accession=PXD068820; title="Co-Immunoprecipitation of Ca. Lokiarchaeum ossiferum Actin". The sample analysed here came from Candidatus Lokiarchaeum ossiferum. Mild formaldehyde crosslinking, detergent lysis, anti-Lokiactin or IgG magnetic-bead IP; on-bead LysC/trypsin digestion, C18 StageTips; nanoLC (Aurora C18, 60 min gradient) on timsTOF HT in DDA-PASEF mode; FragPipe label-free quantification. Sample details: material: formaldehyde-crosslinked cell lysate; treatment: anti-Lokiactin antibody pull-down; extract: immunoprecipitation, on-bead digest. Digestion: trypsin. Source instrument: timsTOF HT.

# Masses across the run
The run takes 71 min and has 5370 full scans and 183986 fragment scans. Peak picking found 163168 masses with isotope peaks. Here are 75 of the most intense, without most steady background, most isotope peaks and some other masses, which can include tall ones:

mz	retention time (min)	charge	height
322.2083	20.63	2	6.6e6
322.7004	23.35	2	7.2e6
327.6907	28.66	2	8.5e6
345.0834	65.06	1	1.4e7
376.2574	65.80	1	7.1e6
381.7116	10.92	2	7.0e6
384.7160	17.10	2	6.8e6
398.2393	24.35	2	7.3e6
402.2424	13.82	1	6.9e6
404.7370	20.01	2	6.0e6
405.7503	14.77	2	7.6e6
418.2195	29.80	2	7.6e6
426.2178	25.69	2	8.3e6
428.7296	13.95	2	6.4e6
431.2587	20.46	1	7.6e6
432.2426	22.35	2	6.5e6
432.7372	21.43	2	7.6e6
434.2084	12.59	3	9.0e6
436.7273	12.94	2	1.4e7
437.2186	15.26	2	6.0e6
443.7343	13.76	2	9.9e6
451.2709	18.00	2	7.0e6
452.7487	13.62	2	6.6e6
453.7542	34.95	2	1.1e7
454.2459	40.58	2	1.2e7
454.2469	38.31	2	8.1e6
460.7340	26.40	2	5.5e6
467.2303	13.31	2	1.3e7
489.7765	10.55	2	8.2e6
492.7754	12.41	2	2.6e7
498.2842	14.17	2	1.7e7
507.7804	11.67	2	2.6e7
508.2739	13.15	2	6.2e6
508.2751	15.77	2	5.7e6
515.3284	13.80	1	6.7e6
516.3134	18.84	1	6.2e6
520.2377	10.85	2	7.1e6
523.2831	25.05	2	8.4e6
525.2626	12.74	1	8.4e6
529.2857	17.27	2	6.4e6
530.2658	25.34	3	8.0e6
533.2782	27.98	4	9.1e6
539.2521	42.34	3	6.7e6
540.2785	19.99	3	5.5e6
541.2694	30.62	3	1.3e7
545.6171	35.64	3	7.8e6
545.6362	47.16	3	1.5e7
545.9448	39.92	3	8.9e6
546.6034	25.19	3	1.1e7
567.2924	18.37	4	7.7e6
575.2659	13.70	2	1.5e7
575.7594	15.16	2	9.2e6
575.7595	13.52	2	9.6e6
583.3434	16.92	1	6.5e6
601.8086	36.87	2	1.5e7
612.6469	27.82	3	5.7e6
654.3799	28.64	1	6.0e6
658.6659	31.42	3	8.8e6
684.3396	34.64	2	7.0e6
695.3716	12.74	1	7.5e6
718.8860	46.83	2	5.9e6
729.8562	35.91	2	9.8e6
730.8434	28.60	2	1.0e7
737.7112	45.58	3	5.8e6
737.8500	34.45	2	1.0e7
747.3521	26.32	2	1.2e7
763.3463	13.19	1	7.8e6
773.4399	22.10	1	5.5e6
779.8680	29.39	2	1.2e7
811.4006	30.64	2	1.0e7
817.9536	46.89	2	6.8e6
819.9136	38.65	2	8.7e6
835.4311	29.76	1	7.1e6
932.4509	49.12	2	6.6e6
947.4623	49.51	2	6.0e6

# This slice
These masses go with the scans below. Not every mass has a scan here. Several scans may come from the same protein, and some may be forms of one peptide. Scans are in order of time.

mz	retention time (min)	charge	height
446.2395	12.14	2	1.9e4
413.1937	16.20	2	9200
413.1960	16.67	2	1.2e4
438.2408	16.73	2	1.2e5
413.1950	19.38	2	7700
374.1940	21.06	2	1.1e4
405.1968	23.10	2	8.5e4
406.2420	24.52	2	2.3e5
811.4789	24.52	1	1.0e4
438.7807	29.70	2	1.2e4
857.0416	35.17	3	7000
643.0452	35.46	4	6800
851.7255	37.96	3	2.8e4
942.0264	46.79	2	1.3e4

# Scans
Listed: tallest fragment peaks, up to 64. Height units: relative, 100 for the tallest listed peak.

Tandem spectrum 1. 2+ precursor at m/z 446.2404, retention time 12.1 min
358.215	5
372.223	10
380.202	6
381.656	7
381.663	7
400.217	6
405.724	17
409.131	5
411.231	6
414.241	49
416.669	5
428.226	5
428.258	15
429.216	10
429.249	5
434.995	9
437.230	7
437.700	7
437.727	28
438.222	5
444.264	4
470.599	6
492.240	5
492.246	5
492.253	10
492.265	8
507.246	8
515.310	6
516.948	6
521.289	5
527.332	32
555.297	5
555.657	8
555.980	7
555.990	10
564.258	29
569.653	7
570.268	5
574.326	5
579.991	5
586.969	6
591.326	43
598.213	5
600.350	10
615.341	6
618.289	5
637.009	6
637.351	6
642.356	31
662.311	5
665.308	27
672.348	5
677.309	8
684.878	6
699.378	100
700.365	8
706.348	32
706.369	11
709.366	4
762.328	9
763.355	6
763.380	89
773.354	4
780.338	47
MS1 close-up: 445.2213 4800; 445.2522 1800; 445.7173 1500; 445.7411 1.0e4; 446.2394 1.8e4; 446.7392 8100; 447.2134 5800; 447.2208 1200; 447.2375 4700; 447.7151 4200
Fragment assignments:
| m/z | ion |
|---|---|
| 372.223 | a4 |
| 400.217 | b4 |
| 414.241 | prec-CH4SO^2 |
| 428.258 | y4-CH4SO |
| 437.230 | prec-H2O^2 |
| 437.727 | prec-NH3^2 |
| 492.265 | y4 |
| 527.332 | y5-CH4SO |
| 591.326 | y5 |
| 618.289 | b6 |
| 642.356 | y6-CH4SO |
| 699.378 | y7-CH4SO |
| 706.348 | y6 |
| 763.380 | y7 |
What it could be:
* KGDVAM(ox)VR - very high

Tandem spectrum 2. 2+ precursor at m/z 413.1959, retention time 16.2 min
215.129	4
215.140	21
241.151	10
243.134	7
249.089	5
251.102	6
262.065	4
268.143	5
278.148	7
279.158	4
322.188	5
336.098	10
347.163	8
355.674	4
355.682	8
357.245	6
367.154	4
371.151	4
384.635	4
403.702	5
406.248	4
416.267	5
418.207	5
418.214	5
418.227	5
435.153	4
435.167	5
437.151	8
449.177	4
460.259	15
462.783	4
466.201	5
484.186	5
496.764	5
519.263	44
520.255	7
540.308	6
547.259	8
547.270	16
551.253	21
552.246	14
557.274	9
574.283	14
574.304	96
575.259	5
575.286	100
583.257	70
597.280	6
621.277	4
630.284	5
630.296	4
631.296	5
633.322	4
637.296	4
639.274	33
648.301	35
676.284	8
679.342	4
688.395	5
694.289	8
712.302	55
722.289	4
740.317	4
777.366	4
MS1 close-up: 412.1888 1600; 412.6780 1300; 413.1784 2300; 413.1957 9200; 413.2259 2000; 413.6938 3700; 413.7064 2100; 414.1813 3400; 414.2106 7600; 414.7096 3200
Fragment assignments:
| m/z | ion |
|---|---|
| 215.140 | a2 |
| 243.134 | b2 |
| 278.148 | y2 |
| 418.214 | y4-CH4SO |
| 435.153 | internal ETGM(ox) |
| 437.151 | internal TGM(ox)M |
| 519.263 | y5-CH4SO |
| 583.257 | y5 |
| 648.301 | y6-CH4SO |
| 694.289 | y6-H2O |
| 712.302 | y6 |
What it could be:
* IETGM(ox)MK - moderate
* IETGMM(ox)K - very low
The doubt is over which residue is modified.

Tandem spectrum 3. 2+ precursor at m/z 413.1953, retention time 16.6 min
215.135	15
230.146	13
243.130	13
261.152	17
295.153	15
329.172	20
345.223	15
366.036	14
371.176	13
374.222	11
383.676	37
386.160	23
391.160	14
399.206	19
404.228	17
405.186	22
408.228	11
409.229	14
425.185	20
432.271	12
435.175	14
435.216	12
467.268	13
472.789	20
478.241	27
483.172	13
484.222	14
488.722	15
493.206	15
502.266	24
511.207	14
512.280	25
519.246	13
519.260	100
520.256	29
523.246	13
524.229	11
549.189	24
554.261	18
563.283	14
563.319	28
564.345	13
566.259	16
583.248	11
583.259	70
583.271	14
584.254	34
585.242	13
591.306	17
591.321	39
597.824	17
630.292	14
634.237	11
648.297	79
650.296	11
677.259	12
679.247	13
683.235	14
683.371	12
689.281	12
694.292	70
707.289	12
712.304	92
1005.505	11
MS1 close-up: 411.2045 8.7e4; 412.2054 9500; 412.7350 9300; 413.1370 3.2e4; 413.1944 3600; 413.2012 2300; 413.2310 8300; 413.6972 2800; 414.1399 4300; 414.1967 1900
Fragment assignments:
| m/z | ion |
|---|---|
| 215.135 | a2 |
| 243.130 | b2 |
| 425.185 | y3 |
| 519.260 | y5-CH4SO |
| 583.259 | y5 |
| 694.292 | y6-H2O |
| 712.304 | y6 |
What it could be:
* IETGMM(ox)K - low
* IETGM(ox)MK - very low
The doubt is over which residue is modified.

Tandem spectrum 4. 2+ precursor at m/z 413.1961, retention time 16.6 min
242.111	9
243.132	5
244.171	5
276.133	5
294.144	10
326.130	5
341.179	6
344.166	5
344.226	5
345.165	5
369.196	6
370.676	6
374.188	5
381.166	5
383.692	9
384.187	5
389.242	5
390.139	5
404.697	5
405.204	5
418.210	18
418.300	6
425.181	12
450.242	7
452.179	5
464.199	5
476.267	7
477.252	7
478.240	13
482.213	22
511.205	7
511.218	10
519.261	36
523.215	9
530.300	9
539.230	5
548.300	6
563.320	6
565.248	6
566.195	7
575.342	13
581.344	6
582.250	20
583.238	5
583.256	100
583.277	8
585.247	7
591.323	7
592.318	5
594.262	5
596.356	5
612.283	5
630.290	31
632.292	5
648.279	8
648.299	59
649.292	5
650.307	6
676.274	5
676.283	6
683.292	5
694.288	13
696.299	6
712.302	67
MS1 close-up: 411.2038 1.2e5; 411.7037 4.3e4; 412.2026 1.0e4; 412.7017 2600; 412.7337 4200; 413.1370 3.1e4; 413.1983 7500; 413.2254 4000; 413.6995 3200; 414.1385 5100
Fragment assignments:
| m/z | ion |
|---|---|
| 243.132 | b2 |
| 294.144 | y2 |
| 418.210 | y4-CH4SO |
| 425.181 | y3 |
| 464.199 | y4-H2O |
| 482.213 | y4 |
| 565.248 | y5-H2O |
| 583.256 | y5 |
| 648.299 | y6-CH4SO |
| 694.288 | y6-H2O |
| 712.302 | y6 |
What it could be:
* IETGMM(ox)K - high
* IETGM(ox)MK - very low
The doubt is over which residue is modified.

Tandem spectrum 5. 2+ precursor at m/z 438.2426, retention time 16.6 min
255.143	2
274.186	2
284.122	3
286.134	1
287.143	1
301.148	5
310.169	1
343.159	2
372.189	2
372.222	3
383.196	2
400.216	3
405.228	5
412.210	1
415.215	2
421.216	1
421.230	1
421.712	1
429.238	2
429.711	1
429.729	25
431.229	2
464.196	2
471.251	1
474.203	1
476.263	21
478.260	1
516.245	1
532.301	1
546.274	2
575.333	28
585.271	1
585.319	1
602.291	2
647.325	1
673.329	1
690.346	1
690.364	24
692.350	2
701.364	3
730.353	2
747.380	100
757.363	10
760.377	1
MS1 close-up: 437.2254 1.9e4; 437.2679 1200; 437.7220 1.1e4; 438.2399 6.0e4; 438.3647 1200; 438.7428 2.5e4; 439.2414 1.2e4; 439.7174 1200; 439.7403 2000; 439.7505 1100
Against scan 1, this peptide measures about 16.00 Da lighter. The peaks in common include that scan's b4. Moved by the same mass: that scan's b6 to 602.291, y4 to 476.263, y5 to 575.333, y6 to 690.364, y7 to 747.380.
Fragment assignments:
| m/z | ion |
|---|---|
| 274.186 | y2 |
| 284.122 | b3-NH3 |
| 301.148 | b3 |
| 343.159 | internal GDVA |
| 372.222 | a4 |
| 383.196 | b4-NH3 |
| 400.216 | b4 |
| 405.228 | y3 |
| 429.238 | prec-H2O^2 |
| 429.729 | prec-NH3^2 |
| 471.251 | b5 |
| 476.263 | y4 |
| 575.333 | y5 |
| 585.271 | b6-NH3 |
| 602.291 | b6 |
| 673.329 | y6-NH3 |
| 690.364 | y6 |
| 701.364 | b7 |
| 730.353 | y7-NH3 |
| 747.380 | y7 |
What it could be:
* KGDVAMVR - very high

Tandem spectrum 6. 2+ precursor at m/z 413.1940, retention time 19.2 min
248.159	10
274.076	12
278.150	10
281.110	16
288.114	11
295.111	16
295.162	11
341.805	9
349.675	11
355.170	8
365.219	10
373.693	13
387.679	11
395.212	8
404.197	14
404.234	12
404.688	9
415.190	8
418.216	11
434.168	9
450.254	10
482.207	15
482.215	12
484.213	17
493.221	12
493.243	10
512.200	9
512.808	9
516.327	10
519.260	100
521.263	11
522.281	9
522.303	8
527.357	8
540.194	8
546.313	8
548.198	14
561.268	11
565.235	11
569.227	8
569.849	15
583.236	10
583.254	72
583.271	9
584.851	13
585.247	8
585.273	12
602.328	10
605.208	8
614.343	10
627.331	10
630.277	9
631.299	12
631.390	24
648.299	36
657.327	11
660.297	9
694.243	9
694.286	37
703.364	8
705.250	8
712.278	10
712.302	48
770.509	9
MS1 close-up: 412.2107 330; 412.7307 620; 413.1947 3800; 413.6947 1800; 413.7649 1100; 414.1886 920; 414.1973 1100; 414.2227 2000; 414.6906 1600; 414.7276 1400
Same precursor as scan 4, but 3 min later. A modification may sit on another residue here, which would move the fragments between the two sites. The peaks in common include scan 4's y4, y5 and y6.
Fragment assignments:
| m/z | ion |
|---|---|
| 278.150 | y2 |
| 404.197 | prec-H2O^2 |
| 404.688 | prec-NH3^2 |
| 482.207 | y4 |
| 519.260 | y5-CH4SO |
| 583.254 | y5 |
| 648.299 | y6-CH4SO |
| 694.286 | y6-H2O |
| 712.302 | y6 |
What it could be:
* IETGM(ox)MK - moderate
* IETGMM(ox)K - very low
The doubt is over which residue is modified.

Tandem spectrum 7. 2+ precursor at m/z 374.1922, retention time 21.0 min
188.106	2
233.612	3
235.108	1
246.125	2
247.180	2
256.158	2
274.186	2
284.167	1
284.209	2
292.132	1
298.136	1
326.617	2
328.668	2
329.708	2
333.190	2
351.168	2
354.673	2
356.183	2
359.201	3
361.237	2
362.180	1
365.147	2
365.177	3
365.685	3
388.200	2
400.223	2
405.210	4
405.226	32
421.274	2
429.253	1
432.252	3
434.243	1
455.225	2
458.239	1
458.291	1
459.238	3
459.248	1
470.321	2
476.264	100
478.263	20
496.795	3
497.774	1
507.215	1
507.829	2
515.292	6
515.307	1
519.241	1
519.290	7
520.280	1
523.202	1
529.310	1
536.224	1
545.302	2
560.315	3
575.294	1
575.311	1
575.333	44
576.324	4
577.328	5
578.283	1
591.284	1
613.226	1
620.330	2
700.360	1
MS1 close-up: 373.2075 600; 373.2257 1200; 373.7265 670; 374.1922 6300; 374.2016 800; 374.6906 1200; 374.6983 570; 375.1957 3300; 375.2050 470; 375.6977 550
Against scan 5, this peptide measures about 128.10 Da lighter. Recurring here: scan 5's y2, y3, y4 and y5.
Fragment assignments:
| m/z | ion |
|---|---|
| 274.186 | y2 |
| 365.685 | prec-NH3^2 |
| 388.200 | y3-NH3 |
| 405.226 | y3 |
| 459.238 | y4-NH3 |
| 476.264 | y4 |
| 575.333 | y5 |
What it could be:
* GDVAMVR - moderate

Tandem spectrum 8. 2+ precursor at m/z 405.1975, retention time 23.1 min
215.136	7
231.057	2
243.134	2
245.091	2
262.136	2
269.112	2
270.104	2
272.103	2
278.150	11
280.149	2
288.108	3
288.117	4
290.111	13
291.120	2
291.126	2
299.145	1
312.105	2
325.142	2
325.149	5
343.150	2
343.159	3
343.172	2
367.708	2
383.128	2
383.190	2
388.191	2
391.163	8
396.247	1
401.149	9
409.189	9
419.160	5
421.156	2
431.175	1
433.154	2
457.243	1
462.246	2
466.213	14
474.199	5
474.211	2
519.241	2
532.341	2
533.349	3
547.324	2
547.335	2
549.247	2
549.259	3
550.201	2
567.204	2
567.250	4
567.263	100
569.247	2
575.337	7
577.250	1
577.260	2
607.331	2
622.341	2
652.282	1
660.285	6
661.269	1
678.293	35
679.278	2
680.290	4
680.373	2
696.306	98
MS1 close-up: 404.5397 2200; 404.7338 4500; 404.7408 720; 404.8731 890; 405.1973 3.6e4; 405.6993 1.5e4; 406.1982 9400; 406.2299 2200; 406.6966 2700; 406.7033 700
Compared with scan 4, this peptide measures about 16.00 Da lighter. The peaks in common include that scan's b2. Moved by the same mass: that scan's y2 to 278.150, y3 to 409.189, y4 to 466.213, y5 to 567.263, y6 to 696.306.
Fragment assignments:
| m/z | ion |
|---|---|
| 215.136 | a2 |
| 243.134 | b2 |
| 278.150 | y2 |
| 288.117 | internal ETG |
| 383.190 | b4-H2O |
| 409.189 | y3 |
| 419.160 | internal ETGM |
| 421.156 | internal TGMM |
| 466.213 | y4 |
| 549.247 | y5-H2O |
| 567.263 | y5 |
| 678.293 | y6-H2O |
| 679.278 | y6-NH3 |
| 696.306 | y6 |
What it could be:
* IETGMMK - very high

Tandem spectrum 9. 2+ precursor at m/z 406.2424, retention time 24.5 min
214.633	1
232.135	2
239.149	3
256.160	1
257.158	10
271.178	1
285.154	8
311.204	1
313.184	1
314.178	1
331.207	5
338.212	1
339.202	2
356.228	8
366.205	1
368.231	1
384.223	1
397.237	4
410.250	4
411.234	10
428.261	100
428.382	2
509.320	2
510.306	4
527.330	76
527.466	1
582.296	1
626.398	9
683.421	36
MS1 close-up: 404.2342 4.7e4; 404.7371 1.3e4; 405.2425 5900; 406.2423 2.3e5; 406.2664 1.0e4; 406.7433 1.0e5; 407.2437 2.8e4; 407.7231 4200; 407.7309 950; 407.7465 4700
Fragment assignments:
| m/z | ion |
|---|---|
| 214.633 | y4^2 |
| 257.158 | a4 |
| 285.154 | b4 |
| 314.178 | y3-NH3 |
| 331.207 | y3 |
| 356.228 | a5 |
| 384.223 | b5 |
| 397.237 | prec-H2O^2 |
| 410.250 | y4-H2O |
| 411.234 | y4-NH3 |
| 428.261 | y4 |
| 510.306 | y5-NH3 |
| 527.330 | y5 |
| 626.398 | y6 |
| 683.421 | y7 |
What it could be:
* GAGVVPVGR - very high

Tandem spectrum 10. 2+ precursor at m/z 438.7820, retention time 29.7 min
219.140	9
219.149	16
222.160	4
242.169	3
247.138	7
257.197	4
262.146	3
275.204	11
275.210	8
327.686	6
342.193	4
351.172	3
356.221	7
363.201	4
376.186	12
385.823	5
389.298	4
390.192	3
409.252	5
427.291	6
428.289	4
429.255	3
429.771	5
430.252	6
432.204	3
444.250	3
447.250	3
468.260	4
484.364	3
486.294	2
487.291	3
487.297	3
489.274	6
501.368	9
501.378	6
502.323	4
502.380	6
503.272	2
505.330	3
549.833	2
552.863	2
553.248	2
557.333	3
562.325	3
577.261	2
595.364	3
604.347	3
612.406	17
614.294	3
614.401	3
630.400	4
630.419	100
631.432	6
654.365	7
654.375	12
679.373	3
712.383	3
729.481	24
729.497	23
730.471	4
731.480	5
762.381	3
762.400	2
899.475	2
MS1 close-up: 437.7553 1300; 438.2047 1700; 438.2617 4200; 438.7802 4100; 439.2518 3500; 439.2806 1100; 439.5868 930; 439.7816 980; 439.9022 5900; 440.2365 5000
Fragment assignments:
| m/z | ion |
|---|---|
| 219.149 | a2 |
| 257.197 | y2-H2O |
| 275.210 | y2 |
| 356.221 | internal ELI |
| 376.186 | b3 |
| 429.771 | prec-H2O^2 |
| 489.274 | b4 |
| 501.378 | y4 |
| 612.406 | y5-H2O |
| 630.419 | y5 |
| 729.481 | y6 |
What it could be:
* FVELIKK - high

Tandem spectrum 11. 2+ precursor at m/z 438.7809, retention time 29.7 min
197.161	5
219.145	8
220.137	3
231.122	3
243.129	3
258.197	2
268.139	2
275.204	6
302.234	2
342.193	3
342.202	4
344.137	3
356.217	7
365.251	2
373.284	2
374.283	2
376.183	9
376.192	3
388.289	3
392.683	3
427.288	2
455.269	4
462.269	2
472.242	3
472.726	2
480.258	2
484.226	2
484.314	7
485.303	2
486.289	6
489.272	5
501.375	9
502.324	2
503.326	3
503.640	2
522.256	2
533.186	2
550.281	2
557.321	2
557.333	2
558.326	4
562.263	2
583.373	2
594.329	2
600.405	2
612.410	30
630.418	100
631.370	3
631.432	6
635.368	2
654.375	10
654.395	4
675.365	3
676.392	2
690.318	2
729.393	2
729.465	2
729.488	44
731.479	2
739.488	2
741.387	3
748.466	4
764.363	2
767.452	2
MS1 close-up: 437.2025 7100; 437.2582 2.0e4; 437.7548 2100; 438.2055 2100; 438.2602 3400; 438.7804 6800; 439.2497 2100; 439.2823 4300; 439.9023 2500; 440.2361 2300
The same precursor as scan 10 and at about the same time. Recurring here: that scan's b3, b4, y2, y4, y5 and y6.
Fragment assignments:
| m/z | ion |
|---|---|
| 219.145 | a2 |
| 275.204 | y2 |
| 342.202 | internal VEL |
| 356.217 | internal ELI |
| 365.251 | y6^2 |
| 376.183 | b3 |
| 388.289 | y3 |
| 484.314 | internal ELIK |
| 489.272 | b4 |
| 501.375 | y4 |
| 612.410 | y5-H2O |
| 630.418 | y5 |
| 729.488 | y6 |
What it could be:
* FVELIKK - very high

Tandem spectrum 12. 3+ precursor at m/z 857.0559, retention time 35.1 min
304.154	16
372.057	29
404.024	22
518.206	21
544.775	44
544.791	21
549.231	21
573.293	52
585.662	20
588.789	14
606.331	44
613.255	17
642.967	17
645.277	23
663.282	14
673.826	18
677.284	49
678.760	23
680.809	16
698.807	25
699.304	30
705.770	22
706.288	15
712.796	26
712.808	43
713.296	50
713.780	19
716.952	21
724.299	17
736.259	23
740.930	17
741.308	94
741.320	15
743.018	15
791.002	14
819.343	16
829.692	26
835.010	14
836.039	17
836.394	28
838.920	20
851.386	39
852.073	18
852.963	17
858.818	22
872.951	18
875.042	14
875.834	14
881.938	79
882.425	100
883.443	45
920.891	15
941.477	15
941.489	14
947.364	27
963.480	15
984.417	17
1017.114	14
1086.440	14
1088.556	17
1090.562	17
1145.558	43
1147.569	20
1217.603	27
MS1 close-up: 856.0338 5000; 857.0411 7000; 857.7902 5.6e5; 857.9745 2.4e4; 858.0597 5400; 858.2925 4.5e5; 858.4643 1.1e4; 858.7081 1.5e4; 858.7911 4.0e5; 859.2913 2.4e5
Fragment assignments:
| m/z | ion |
|---|---|
| 544.775 | y10^2 |
| 573.293 | y11^2 |
| 606.331 | y5 |
| 677.284 | b11^2 |
| 712.796 | b12^2 |
| 741.308 | b13^2 |
| 851.386 | prec-NH3^3 |
| 1088.556 | y10 |
| 1145.558 | y11 |
What it could be:
* SIEMHHEAM(ox)QE(me)AGPGDNVGFNIR - very low
* SIEMHHE(me)AM(ox)QEAGPGDNVGFNIR - very low
* SIE(me)MHHEAM(ox)QEAGPGDNVGFNIR - very low
The doubt is over which residue is modified.

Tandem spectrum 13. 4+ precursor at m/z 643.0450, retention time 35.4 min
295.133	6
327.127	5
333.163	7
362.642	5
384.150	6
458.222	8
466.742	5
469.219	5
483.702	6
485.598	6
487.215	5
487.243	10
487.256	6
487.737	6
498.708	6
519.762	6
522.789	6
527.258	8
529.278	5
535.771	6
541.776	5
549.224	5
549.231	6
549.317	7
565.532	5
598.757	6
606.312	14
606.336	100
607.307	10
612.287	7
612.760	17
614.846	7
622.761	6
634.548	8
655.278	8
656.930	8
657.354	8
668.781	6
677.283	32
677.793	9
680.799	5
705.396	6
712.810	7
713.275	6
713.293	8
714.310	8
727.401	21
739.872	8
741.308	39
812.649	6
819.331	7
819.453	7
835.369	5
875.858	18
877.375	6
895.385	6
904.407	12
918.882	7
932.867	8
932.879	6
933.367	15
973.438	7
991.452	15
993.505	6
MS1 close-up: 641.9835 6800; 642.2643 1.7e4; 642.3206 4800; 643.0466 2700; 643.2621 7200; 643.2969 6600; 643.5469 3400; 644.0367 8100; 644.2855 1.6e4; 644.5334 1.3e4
Fragment assignments:
| m/z | ion |
|---|---|
| 327.127 | internal GPGD |
| 384.150 | internal PGDN |
| 487.243 | y9-H2O^2 |
| 487.737 | y9-NH3^2 |
| 535.771 | y10-H2O^2 |
| 549.224 | internal E(me)MHH |
| 549.317 | y4 |
| 606.336 | y5 |
| 612.287 | b5 |
| 612.760 | b10^2 |
| 655.278 | b18^3 |
| 668.781 | b11-NH3^2 |
| 677.283 | b11^2 |
| 705.396 | y6 |
| 712.810 | b12^2 |
| 741.308 | b13^2 |
| 819.453 | y7 |
| 875.858 | b16^2 |
| 932.879 | b17^2 |
What it could be:
* SIE(me)MHHEAM(ox)QEAGPGDNVGFNIR - very low
* SIE(me)M(ox)HHEAMQEAGPGDNVGFNIR - very low
* SIEM(ox)HHE(me)AMQEAGPGDNVGFNIR - very low
The doubt is over which residue is modified.

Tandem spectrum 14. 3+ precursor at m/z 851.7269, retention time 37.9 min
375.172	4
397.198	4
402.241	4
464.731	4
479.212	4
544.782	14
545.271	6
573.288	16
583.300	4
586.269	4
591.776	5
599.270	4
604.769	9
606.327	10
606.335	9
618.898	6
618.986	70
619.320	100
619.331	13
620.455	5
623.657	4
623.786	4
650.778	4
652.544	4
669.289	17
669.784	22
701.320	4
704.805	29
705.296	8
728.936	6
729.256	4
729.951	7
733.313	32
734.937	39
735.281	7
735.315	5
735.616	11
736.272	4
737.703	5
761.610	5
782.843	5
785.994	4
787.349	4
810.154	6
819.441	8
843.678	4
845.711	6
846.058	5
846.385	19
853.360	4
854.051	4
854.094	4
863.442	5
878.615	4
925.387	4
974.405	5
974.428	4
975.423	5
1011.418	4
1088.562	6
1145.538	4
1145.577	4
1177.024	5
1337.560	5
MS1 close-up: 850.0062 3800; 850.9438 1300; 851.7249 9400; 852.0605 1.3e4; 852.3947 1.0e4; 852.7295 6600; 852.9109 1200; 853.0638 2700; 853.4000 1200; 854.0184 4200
Fragment assignments:
| m/z | ion |
|---|---|
| 402.241 | y3 |
| 544.782 | y10^2 |
| 573.288 | y11^2 |
| 604.769 | b10^2 |
| 606.335 | y5 |
| 669.289 | b11^2 |
| 669.784 | b11^2 isotope |
| 704.805 | b12^2 |
| 733.313 | b13^2 |
| 735.315 | b6 |
| 819.441 | y7 |
| 845.711 | prec-H2O^3 |
| 846.058 | prec-NH3^3 |
| 974.428 | b18^2 |
| 1088.562 | y10 |
| 1145.577 | y11 |
| 1177.024 | y21^2 |
| 1337.560 | b11 |
What it could be:
* SIEMHHE(me)AMQEAGPGDNVGFNIR - very low
* SIE(me)MHHEAMQEAGPGDNVGFNIR - very low
The doubt is over which residue is modified.

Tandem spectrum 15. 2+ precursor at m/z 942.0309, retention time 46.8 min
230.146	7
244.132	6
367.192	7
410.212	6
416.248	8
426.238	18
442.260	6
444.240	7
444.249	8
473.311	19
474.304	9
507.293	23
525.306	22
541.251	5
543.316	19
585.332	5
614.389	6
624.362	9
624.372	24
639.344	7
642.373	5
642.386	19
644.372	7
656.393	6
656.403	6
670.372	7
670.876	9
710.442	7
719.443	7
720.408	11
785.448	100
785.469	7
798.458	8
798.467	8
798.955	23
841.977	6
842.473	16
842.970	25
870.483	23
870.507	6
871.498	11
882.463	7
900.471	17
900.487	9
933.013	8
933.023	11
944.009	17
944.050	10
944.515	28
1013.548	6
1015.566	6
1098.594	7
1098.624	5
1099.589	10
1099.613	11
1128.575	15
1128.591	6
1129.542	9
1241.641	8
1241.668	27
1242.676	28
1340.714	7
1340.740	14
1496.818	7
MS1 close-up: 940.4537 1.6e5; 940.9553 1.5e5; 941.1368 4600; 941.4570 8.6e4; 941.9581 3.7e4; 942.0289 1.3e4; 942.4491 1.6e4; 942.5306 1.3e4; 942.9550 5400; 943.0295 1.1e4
Fragment assignments:
| m/z | ion |
|---|---|
| 416.248 | a5 |
| 426.238 | b5-H2O |
| 444.249 | b5 |
| 473.311 | y4 |
| 507.293 | y10^2 |
| 525.306 | b6-H2O |
| 543.316 | b6 |
| 614.389 | a7 |
| 624.372 | b7-H2O |
| 642.386 | b7 |
| 670.876 | y13^2 |
| 720.408 | y14^2 |
| 785.448 | y8 |
| 798.458 | y16^2 |
| 841.977 | y17^2 |
| 870.483 | b9 |
| 882.463 | y9-H2O |
| 900.471 | y9 |
| 933.023 | prec-H2O^2 |
| 1013.548 | y10 |
| 1098.594 | b11 |
| 1128.591 | y11 |
| 1241.668 | y12 |
| 1242.676 | y12 isotope |
| 1340.740 | y13 |
| 1496.818 | y15 |
What it could be:
* TVSVGVVLDIDPGSAPTKK - very high

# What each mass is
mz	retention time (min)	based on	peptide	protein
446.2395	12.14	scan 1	KGDVAM(ox)VR	tuf
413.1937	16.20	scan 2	IETGM(ox)MK (site uncertain)	tuf
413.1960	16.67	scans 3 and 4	IETGMM(ox)K (site uncertain)	tuf
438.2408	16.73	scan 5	KGDVAMVR	tuf
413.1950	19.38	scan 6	IETGM(ox)MK (site uncertain)	tuf
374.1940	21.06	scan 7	GDVAMVR (uncertain)	tuf, if the peptide is right
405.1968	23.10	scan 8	IETGMMK	tuf
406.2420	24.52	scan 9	GAGVVPVGR	tuf
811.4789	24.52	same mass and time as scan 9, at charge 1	GAGVVPVGR	tuf
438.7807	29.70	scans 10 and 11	FVELIKK	tuf
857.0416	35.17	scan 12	SIEMHHEAM(ox)QE(me)AGPGDNVGFNIR (only a guess)	tuf, if the peptide is right
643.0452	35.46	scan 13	SIE(me)MHHEAM(ox)QEAGPGDNVGFNIR (only a guess)	tuf, if the peptide is right
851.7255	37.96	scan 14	SIEMHHE(me)AMQEAGPGDNVGFNIR (only a guess)	tuf, if the peptide is right
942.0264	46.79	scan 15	TVSVGVVLDIDPGSAPTKK	tuf

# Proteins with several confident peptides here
- Scans 1, 2, 3, 4, 5, 6, 8, 9, 10, 11 and 15: 5 peptides of Elongation factor 1-alpha (tuf, A0ABY6HQ50). These scans cover residues 247-262, 363-369, 387-394 and 423-441 of its 443 residues. Scans 7, 12, 13 and 14 may belong here too.